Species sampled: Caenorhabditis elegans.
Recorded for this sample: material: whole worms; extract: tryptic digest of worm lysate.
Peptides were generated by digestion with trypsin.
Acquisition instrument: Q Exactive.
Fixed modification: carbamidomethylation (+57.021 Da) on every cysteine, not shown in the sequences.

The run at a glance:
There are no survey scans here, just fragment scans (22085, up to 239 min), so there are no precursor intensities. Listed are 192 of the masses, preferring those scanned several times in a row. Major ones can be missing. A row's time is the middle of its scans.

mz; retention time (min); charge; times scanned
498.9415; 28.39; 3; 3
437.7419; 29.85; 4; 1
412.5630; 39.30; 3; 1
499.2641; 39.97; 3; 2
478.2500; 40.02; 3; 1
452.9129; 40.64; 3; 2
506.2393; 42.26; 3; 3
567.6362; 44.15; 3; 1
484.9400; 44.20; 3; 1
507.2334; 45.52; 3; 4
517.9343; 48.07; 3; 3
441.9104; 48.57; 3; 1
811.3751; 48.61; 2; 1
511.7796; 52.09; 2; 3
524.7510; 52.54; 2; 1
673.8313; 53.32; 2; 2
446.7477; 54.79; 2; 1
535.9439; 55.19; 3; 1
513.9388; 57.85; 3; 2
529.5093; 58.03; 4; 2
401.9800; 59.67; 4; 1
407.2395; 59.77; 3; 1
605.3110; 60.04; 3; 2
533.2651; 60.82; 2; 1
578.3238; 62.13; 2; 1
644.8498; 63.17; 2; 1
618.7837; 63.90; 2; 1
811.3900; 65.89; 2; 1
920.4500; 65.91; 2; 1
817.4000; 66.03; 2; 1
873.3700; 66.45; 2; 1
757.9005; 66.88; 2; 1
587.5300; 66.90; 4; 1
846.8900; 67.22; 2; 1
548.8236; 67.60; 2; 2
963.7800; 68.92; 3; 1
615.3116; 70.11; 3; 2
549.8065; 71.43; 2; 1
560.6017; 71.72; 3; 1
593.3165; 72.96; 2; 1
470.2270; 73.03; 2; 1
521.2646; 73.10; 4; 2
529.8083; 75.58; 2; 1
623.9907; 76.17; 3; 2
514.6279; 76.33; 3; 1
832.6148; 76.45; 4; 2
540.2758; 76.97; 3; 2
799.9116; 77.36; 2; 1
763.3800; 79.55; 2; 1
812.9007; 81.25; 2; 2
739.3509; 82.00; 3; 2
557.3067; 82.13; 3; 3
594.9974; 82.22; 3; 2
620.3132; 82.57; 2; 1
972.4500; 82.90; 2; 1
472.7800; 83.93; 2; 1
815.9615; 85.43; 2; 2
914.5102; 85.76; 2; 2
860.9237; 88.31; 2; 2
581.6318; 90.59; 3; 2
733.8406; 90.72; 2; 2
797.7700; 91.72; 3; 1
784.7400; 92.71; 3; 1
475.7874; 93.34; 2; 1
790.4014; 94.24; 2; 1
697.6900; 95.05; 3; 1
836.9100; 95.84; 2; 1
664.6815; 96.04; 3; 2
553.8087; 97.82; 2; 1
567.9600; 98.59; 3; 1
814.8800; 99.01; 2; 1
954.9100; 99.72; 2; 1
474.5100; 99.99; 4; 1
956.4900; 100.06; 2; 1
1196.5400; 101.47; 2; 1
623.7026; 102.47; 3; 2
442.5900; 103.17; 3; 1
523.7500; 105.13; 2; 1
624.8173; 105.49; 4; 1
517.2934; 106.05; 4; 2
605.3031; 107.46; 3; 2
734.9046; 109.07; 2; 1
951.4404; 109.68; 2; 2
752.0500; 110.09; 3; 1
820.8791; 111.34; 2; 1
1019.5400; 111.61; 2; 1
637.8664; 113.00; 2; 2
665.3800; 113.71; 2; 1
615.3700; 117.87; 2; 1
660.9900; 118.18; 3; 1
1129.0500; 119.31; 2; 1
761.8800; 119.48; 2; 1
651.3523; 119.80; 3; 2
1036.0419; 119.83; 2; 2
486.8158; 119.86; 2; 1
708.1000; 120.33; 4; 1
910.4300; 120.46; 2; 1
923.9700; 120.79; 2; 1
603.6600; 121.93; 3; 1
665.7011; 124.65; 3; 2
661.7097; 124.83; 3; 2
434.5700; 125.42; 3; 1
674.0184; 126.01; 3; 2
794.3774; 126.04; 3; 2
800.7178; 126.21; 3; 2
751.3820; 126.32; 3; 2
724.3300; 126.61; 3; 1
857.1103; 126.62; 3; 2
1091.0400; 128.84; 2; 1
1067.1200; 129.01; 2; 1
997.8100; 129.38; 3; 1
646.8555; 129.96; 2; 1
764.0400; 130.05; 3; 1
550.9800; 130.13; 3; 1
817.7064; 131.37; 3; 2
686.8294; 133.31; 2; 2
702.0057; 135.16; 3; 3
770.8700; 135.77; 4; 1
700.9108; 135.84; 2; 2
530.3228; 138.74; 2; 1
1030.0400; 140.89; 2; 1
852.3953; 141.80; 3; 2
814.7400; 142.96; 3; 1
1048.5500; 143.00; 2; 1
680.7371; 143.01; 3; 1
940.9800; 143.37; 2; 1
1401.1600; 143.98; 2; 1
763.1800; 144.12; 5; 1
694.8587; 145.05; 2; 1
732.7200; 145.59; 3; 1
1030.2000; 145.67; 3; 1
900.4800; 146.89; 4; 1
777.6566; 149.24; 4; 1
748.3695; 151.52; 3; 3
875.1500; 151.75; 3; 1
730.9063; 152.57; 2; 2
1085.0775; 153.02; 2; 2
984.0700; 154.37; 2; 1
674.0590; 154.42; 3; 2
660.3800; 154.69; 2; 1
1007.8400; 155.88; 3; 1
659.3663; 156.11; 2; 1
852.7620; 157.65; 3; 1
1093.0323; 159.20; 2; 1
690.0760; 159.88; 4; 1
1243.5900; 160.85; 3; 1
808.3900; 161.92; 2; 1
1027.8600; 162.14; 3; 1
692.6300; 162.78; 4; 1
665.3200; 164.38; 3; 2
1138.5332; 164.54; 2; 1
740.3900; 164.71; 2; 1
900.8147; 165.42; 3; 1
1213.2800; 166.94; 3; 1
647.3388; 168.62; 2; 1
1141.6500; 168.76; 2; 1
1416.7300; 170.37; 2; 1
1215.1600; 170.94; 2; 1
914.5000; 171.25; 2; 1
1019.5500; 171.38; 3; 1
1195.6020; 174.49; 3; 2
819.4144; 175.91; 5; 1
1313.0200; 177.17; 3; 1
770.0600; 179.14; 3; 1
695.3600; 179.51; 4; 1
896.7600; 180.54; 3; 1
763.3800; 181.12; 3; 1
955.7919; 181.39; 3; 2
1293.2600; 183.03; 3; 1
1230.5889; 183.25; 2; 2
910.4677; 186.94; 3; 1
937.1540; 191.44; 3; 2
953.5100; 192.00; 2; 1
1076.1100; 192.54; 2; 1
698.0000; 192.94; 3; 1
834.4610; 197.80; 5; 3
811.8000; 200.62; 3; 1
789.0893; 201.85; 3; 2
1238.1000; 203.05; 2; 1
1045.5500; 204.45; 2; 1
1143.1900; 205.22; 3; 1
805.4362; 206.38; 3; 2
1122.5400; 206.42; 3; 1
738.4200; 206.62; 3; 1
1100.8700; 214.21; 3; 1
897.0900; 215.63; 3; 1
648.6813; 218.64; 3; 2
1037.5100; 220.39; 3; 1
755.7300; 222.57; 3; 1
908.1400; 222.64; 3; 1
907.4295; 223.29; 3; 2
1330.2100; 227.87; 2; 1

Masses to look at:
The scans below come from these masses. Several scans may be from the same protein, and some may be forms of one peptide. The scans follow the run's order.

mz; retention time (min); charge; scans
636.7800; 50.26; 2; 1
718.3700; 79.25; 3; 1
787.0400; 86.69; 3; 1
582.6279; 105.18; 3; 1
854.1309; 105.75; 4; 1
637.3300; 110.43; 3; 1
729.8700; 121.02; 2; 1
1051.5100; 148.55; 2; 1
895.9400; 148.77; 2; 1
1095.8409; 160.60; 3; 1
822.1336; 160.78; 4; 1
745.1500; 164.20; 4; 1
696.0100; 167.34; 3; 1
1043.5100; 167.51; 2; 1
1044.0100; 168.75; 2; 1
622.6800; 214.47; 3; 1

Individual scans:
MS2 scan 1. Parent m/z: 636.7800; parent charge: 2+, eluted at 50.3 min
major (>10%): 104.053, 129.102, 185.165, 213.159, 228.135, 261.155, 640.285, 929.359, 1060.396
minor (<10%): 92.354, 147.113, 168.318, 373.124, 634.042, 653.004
Interpreted peaks: {"y1": 147.113, "y2": 261.155, "y5": 640.285, "y7": 929.359, "y8": 1060.396, "b2": 213.159, "y1-H2O": 129.102, "a2": 185.165, "M immonium": 104.053}
Sequence: LVMCETYDNK [near certain]

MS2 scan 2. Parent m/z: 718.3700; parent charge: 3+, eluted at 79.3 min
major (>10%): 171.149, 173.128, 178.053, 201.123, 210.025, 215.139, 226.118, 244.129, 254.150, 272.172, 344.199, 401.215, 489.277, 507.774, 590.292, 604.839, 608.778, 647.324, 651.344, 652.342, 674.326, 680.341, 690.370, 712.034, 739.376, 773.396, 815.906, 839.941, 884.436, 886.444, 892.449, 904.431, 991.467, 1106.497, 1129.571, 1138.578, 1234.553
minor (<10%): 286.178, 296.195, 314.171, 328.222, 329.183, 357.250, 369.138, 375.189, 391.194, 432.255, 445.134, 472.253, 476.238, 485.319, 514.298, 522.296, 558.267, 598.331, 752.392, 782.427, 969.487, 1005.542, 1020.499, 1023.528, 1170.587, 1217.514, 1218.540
Interpreted peaks: {"y4": 432.255, "y5": 489.277, "y6": 652.342, "y7": 739.376, "y8": 886.444, "y9^2": 507.774, "y10": 1129.571, "y15^2": 815.906, "y16^2": 884.436, "y18^2": 969.487, "y19^3": 680.341, "b2": 215.139, "b5": 522.296, "b6": 651.344, "b7": 752.392, "b11": 1138.578, "y5-NH3": 472.253, "b3-H2O": 254.150, "b9-H2O": 892.449, "b10-H2O": 1005.542, "precursor-H2O^3": 712.034, "int. DKF": 391.194}
Sequence: LTGLHETASIDKFSYGVASR as its M+1 isotope [near certain]

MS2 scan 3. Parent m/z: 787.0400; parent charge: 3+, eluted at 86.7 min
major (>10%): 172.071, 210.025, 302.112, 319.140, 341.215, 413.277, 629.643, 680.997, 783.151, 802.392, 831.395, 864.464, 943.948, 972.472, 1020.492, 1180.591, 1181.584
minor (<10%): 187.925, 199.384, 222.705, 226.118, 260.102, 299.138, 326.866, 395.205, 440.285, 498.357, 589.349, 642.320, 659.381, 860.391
Interpreted peaks: {"y3": 395.205, "y8": 864.464, "y11": 1180.591, "y14^2": 802.392, "y19^2": 1020.492, "b2": 172.071, "b3": 319.140, "b3-NH3": 302.112, "int. PQ": 226.118, "y11 isotope": 1181.584}
Sequence: NGFPGPQGPYYCGVGANKVYGR as its M+1 isotope [likely] or NGFPGPQ[Deamidated]GPYYCGVGANKVYGR [long shot]
A deamidated peptide is hard to tell from a heavier isotope of the unmodified one.

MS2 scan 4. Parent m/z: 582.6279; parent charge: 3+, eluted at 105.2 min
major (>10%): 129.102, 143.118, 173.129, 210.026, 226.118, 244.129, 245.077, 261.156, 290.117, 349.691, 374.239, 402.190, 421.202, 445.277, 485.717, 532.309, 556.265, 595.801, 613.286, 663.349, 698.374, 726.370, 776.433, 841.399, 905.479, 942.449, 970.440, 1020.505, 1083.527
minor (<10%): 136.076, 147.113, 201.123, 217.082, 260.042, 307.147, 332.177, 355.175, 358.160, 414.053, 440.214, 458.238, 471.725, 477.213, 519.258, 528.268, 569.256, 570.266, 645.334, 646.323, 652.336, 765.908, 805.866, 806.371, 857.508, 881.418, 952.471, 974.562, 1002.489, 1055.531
Interpreted peaks: {"y1": 147.113, "y2": 261.156, "y3": 374.239, "y4": 445.277, "y5": 532.309, "y6": 663.349, "y6^2": 332.177, "y7": 776.433, "y8": 905.479, "y9": 1020.505, "b3": 402.190, "b5": 556.265, "b6": 613.286, "b6^2": 307.147, "b7": 726.370, "b8": 841.399, "b8^2": 421.202, "b9": 970.440, "b10": 1083.527, "y1-H2O": 129.102, "y2-NH3": 244.129, "y6-H2O": 645.334, "y6-NH3": 646.323, "y9-H2O": 1002.489, "b7-NH3^2": 355.175, "b9-NH3^2": 477.213, "a5": 528.268, "a7": 698.374, "a9": 942.449, "a10": 1055.531, "int. DE-CO": 217.082, "int. DE": 245.077, "int. MSA": 290.117, "int. IDE": 358.160, "int. PGGID": 440.214, "int. PGGIDE": 569.256}
Sequence: MRNPGGIDEIMSAINK [near certain]

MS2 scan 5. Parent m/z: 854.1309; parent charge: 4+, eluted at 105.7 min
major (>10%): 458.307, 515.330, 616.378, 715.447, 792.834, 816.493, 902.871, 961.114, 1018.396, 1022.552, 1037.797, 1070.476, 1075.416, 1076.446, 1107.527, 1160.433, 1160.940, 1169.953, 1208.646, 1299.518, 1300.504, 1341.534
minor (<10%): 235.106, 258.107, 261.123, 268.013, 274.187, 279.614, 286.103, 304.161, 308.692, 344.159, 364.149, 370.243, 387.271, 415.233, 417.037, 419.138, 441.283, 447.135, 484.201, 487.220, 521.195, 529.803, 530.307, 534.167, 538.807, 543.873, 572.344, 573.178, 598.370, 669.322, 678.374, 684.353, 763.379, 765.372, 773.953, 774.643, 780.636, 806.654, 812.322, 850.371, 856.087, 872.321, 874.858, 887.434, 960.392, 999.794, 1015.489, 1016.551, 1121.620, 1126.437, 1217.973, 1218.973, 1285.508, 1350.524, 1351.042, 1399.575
Interpreted peaks: {"y2": 274.187, "y3": 387.271, "y4": 458.307, "y5": 515.330, "y6": 616.378, "y6^2": 308.692, "y7": 715.447, "y8": 816.493, "y10^2": 538.807, "b4": 419.138, "b5": 534.167, "b21^2": 1217.973, "b21^3": 812.322, "b22^2": 1299.518, "b24^2": 1399.575, "y3-NH3": 370.243, "y4-NH3": 441.283, "y6-H2O": 598.370, "y10-H2O^2": 529.803, "b3-H2O": 286.103, "b6-H2O": 573.178, "b20-H2O^2": 1160.433, "b20-NH3^2": 1160.940, "b23-NH3^2": 1341.534, "int. PY": 261.123, "int. TDDD": 447.135, "y10-H2O^2 isotope": 530.307}
Sequence: STDDDGYGYFEDRRPSSNCDPYTVTGALVR [very likely]

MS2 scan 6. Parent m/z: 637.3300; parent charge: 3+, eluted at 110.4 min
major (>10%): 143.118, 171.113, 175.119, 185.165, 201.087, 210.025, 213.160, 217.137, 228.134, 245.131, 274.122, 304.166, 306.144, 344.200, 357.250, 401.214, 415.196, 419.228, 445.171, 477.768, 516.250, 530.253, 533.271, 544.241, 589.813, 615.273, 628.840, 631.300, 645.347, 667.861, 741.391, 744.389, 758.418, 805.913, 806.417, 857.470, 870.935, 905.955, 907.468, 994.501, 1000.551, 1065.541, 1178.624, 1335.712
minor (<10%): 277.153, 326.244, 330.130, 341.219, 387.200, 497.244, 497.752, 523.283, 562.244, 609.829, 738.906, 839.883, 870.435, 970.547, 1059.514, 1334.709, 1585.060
Interpreted peaks: {"y3": 357.250, "y7": 907.468, "y8": 994.501, "y8^2": 497.752, "y9": 1065.541, "y9^2": 533.271, "y10": 1178.624, "y10^2": 589.813, "y12": 1334.709, "y12^2": 667.861, "y13^2": 741.391, "y14^2": 805.913, "y15^2": 870.435, "y16^2": 905.955, "b2": 171.113, "b6-H2O": 615.273, "a2": 143.118, "int. FGV": 304.166, "int. ASF": 306.144, "int. AEE": 330.130, "int. GVIA": 341.219, "int. IASF": 419.228, "y14^2 isotope": 806.417}
Sequence: VAEEFGVIASFDCKPIK [near certain]

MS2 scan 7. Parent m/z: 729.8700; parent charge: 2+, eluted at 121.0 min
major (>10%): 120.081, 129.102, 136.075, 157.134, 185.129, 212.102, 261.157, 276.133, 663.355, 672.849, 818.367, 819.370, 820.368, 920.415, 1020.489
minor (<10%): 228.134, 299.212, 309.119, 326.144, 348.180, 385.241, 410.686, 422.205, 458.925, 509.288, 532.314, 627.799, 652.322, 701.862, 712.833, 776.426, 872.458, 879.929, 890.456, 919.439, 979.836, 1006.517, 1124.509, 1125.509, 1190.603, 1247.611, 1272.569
Relative to scan 4, the neutral mass is about 287.14 Da lighter. Recurring here: scan 4's y2, y5, y6, y7 and y9. Shifted by that mass: scan 4's b6 to 326.144 (b4 here).
Interpreted peaks: {"y2": 261.157, "y5": 532.314, "y6": 663.355, "y7": 776.426, "y9": 1020.489, "y11": 1190.603, "y12": 1247.611, "y13^2": 672.849, "b2": 212.102, "b4": 326.144, "y1-H2O": 129.102, "b4-NH3": 309.119, "b5-NH3": 422.205, "int. GGI": 228.134}
Sequence: NPGGIDEIMSAINK [near certain]

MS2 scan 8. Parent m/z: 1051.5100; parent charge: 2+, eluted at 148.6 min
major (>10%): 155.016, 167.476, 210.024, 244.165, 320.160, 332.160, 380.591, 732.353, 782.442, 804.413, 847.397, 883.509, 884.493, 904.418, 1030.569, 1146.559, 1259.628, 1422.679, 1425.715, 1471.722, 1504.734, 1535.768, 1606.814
Interpreted peaks: {"y7": 732.353, "y8": 847.397, "y10": 1146.559, "y11": 1259.628, "y12": 1422.679, "y13": 1535.768, "y14": 1606.814}
Sequence: GM[Oxidation]YQALYIWIDGSGENIR [very likely]

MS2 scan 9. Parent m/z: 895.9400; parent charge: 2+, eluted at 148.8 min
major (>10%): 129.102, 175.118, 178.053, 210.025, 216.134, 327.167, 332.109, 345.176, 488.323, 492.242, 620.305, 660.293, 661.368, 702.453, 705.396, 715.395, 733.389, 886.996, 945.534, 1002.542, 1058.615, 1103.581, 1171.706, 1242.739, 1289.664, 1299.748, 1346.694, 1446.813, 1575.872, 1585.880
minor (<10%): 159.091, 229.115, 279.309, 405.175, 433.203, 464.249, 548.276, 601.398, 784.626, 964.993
Interpreted peaks: {"y1": 175.118, "y6": 548.276, "y7": 661.368, "y10": 1002.542, "y11": 1103.581, "y12": 1289.664, "y13": 1346.694, "b3": 332.109, "W immonium": 159.091}
Sequence: TDDLGWTPLMIASSAGR [near certain]

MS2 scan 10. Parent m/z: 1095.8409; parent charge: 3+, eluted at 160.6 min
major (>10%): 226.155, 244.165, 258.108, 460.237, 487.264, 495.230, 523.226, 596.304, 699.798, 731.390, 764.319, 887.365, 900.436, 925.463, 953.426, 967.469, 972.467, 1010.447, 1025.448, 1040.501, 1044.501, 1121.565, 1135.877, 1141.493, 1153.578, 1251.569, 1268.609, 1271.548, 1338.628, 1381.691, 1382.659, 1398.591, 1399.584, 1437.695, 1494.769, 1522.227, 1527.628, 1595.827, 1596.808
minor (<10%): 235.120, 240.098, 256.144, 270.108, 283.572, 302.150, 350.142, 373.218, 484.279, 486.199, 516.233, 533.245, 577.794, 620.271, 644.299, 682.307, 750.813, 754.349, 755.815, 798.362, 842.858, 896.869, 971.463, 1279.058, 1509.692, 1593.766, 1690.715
Interpreted peaks: {"y2": 244.165, "y4": 487.264, "y6": 731.390, "y8": 925.463, "y9": 1040.501, "y10": 1153.578, "y11": 1268.609, "y12": 1381.691, "y13": 1494.769, "y14": 1595.827, "b3": 258.108, "b5": 523.226, "b6": 620.271, "b8": 953.426, "b9": 1010.447, "b10": 1141.493, "b12": 1398.591, "b12^2": 699.798, "b13": 1527.628, "b13^2": 764.319, "b14": 1690.715, "y2-H2O": 226.155, "y11-NH3": 1251.569, "b3-H2O": 240.098, "b13-NH3^2": 755.815, "b15-H2O^2": 887.365, "a5": 495.230, "int. HP": 235.120, "int. PFG": 302.150, "b12 isotope": 1399.584}
Sequence: AADQHPWFGMEQEYTLLDIDGHPFGWPK [near certain]

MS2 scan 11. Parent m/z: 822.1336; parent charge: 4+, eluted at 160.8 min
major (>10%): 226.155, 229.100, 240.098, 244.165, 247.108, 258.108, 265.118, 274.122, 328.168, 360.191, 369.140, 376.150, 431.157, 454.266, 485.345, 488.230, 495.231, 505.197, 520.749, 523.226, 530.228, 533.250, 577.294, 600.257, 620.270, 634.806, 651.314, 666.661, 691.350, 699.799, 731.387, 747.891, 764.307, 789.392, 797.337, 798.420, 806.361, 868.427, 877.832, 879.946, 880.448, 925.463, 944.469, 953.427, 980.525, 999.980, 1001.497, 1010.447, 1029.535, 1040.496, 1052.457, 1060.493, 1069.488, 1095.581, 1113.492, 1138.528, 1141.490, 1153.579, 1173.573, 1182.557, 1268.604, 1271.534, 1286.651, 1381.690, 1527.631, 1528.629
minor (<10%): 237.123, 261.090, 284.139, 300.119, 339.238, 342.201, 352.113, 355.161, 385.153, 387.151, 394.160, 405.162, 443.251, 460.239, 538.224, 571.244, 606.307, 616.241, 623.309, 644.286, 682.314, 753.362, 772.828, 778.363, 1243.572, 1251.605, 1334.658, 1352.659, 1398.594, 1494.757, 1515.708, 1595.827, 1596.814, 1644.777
Same neutral mass as scan 10, at another charge and at about the same time. Recurring here: that scan's y2, y6, y8, y9, y10, y11, y12 and y14.
Interpreted peaks: {"y2": 244.165, "y6": 731.387, "y8": 925.463, "y9": 1040.496, "y9^2": 520.749, "y10": 1153.579, "y10^2": 577.294, "y11": 1268.604, "y11^2": 634.806, "y12": 1381.690, "y12^2": 691.350, "y13^2": 747.891, "y14": 1595.827, "y14^2": 798.420, "y15^2": 879.946, "y16^2": 944.469, "y19^2": 1138.528, "y20^3": 778.363, "b3": 258.108, "b5": 523.226, "b7": 806.361, "b8": 953.427, "b9": 1010.447, "b10": 1141.490, "b10^2": 571.244, "b12": 1398.594, "b12^2": 699.799, "b13": 1527.631, "y2-H2O": 226.155, "y17-NH3^2": 999.980, "b3-H2O": 240.098, "b4-NH3": 369.140, "a5": 495.231, "a10": 1113.492, "int. YT-CO": 237.123, "int. YT-H2O": 247.108, "int. ME": 261.090, "int. YT": 265.118, "int. PW": 284.139, "int. LLD": 342.201, "int. EYT-H2O": 376.150, "int. EQE": 387.151, "int. EYT": 394.160, "int. TLLD": 443.251, "int. PWFG": 488.230, "y15^2 isotope": 880.448, "b13 isotope": 1528.629}
Sequence: AADQHPWFGMEQEYTLLDIDGHPFGWPK [near certain]

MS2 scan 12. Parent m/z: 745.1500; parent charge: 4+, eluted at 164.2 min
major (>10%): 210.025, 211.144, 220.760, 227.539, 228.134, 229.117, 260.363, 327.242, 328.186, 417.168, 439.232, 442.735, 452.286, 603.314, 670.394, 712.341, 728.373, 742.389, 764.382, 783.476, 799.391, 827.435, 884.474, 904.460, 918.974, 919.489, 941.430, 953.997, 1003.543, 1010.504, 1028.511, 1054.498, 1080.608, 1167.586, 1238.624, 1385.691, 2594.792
Interpreted peaks: {"y6": 712.341, "y8": 941.430, "y9": 1054.498, "y10": 1167.586, "y11": 1238.624, "y12": 1385.691, "y16^2": 918.974, "b4": 439.232, "b7": 728.373, "b8": 827.435, "b9": 884.474, "b9^2": 442.735, "b11": 1028.511, "b11-H2O": 1010.504, "int. LP": 211.144, "int. LN": 228.134, "int. PLLQ": 452.286, "int. PLLQFA": 670.394}
Sequence: STIHFAAVGGSLPLLQFAILNDPEMAHK [very likely]

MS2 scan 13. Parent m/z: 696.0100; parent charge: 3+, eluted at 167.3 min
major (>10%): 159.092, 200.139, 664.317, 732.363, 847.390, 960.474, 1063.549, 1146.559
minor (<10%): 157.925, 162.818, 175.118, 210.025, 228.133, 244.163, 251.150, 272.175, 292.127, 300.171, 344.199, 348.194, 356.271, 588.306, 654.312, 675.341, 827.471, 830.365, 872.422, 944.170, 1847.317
Compared with scan 8, the neutral mass is about 16.00 Da lighter. Shared peaks include scan 8's y7, y8 and y10.
Interpreted peaks: {"y1": 175.118, "y5": 588.306, "y6": 675.341, "y7": 732.363, "y8": 847.390, "y9": 960.474, "y10": 1146.559, "b6": 664.317, "y8-NH3": 830.365, "int. NI-CO": 200.139, "int. NI": 228.133, "int. IW-CO": 272.175, "int. YQ": 292.127, "int. IW": 300.171, "int. ALY": 348.194, "W immonium": 159.092}
Sequence: GMYQALYIWIDGSGENIR [very likely]

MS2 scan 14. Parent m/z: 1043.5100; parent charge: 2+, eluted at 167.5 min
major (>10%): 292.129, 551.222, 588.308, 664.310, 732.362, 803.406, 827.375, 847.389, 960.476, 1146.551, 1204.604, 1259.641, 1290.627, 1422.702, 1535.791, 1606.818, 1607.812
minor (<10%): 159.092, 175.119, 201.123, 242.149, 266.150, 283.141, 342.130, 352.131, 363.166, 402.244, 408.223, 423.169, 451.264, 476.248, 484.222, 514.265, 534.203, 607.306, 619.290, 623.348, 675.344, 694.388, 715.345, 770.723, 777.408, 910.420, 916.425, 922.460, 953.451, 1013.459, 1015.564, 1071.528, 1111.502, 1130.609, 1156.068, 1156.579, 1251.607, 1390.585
The same neutral mass as scan 13, at another charge and at about the same time. The peaks in common include that scan's b6, y1, y5, y6, y7, y8, y9 and y10.
Interpreted peaks: {"y1": 175.119, "y3": 402.244, "y5": 588.308, "y6": 675.344, "y7": 732.362, "y8": 847.389, "y9": 960.476, "y10": 1146.551, "y11": 1259.641, "y12": 1422.702, "y13": 1535.791, "y14": 1606.818, "b3": 352.131, "b5": 551.222, "b6": 664.310, "b7": 827.375, "y4-NH3": 514.265, "y7-NH3": 715.345, "b5-NH3": 534.203, "b8-H2O": 922.460, "int. YQ": 292.129, "int. YQA": 363.166, "int. MYQ": 423.169, "int. YQAL": 476.248, "W immonium": 159.092, "y14 isotope": 1607.812}
Sequence: GMYQALYIWIDGSGENIR [near certain]

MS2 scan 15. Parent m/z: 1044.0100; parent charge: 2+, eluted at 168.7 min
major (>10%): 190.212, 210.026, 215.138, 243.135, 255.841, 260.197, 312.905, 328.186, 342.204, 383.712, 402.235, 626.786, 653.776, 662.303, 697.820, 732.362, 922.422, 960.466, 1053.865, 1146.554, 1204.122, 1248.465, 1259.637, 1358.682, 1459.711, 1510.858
Interpreted peaks: {"y7": 732.362, "y9": 960.466, "y10": 1146.554, "y11": 1259.637}
Sequence: GMYQALYIWIDGSGENIR as its M+1 isotope [toss-up]

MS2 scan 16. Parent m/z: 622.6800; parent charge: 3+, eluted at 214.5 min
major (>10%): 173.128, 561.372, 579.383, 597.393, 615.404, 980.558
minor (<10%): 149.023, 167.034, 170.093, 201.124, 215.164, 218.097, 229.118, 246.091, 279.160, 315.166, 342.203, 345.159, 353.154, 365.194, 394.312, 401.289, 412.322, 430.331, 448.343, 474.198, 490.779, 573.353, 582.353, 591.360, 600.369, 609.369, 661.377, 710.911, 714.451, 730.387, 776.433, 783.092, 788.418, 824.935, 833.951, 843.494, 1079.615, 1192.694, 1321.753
Interpreted peaks: {"y3": 401.289, "y6": 714.451, "y7": 843.494, "y8": 980.558, "y8^2": 490.779, "y9": 1079.615, "y10": 1192.694, "y11": 1321.753, "y11^2": 661.377, "y12^2": 710.911, "y13^2": 776.433, "b2": 201.124, "b3": 315.166, "y14-NH3^2": 824.935, "a2": 173.128, "int. VEL": 342.203, "int. NMV": 345.159, "int. NMVE": 474.198}
Sequence: SINMVELVHELAELLR [near certain]

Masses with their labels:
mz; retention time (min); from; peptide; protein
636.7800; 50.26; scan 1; LVMCETYDNK; gln-3
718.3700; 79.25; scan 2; LTGLHETASIDKFSYGVASR as its M+1 isotope; gln-3
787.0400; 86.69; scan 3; NGFPGPQGPYYCGVGANKVYGR as its M+1 isotope (uncertain); gln-3
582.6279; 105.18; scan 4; MRNPGGIDEIMSAINK; gln-3
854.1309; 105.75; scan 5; STDDDGYGYFEDRRPSSNCDPYTVTGALVR; gln-3
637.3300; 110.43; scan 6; VAEEFGVIASFDCKPIK; gln-3
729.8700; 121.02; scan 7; NPGGIDEIMSAINK; gln-3
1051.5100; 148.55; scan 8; GM[Oxidation]YQALYIWIDGSGENIR; gln-3
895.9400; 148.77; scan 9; TDDLGWTPLMIASSAGR; 26S proteasome non-ATPase regulatory subunit 10 (C0Z1Y9)
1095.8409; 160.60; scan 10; AADQHPWFGMEQEYTLLDIDGHPFGWPK; gln-3
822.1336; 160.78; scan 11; AADQHPWFGMEQEYTLLDIDGHPFGWPK; gln-3
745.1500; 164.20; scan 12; STIHFAAVGGSLPLLQFAILNDPEMAHK; 26S proteasome non-ATPase regulatory subunit 10 (C0Z1Y9)
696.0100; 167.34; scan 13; GMYQALYIWIDGSGENIR; gln-3
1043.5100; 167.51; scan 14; GMYQALYIWIDGSGENIR; gln-3
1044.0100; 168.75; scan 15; GMYQALYIWIDGSGENIR as its M+1 isotope (uncertain); gln-3, if the peptide is right
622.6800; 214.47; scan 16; SINMVELVHELAELLR; 26S proteasome non-ATPase regulatory subunit 10 (C0Z1Y9)

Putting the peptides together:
- Scans 1, 2, 3, 4, 5, 6, 7, 8, 10, 11, 13 and 14: 9 peptides of Glutamine synthetase (gln-3, Q9U307). These scans cover residues 29-46, 101-110, 129-178, 233-249, 266-281, 305-324 and 333-362 of its 388 residues. Scan 15 may belong here too.
- Scans 9, 12 and 16: 3 peptides of 26S proteasome non-ATPase regulatory subunit 10 (CELE_F40G9.17, C0Z1Y9). These scans cover residues 10-25 and 52-96 of its 240 residues.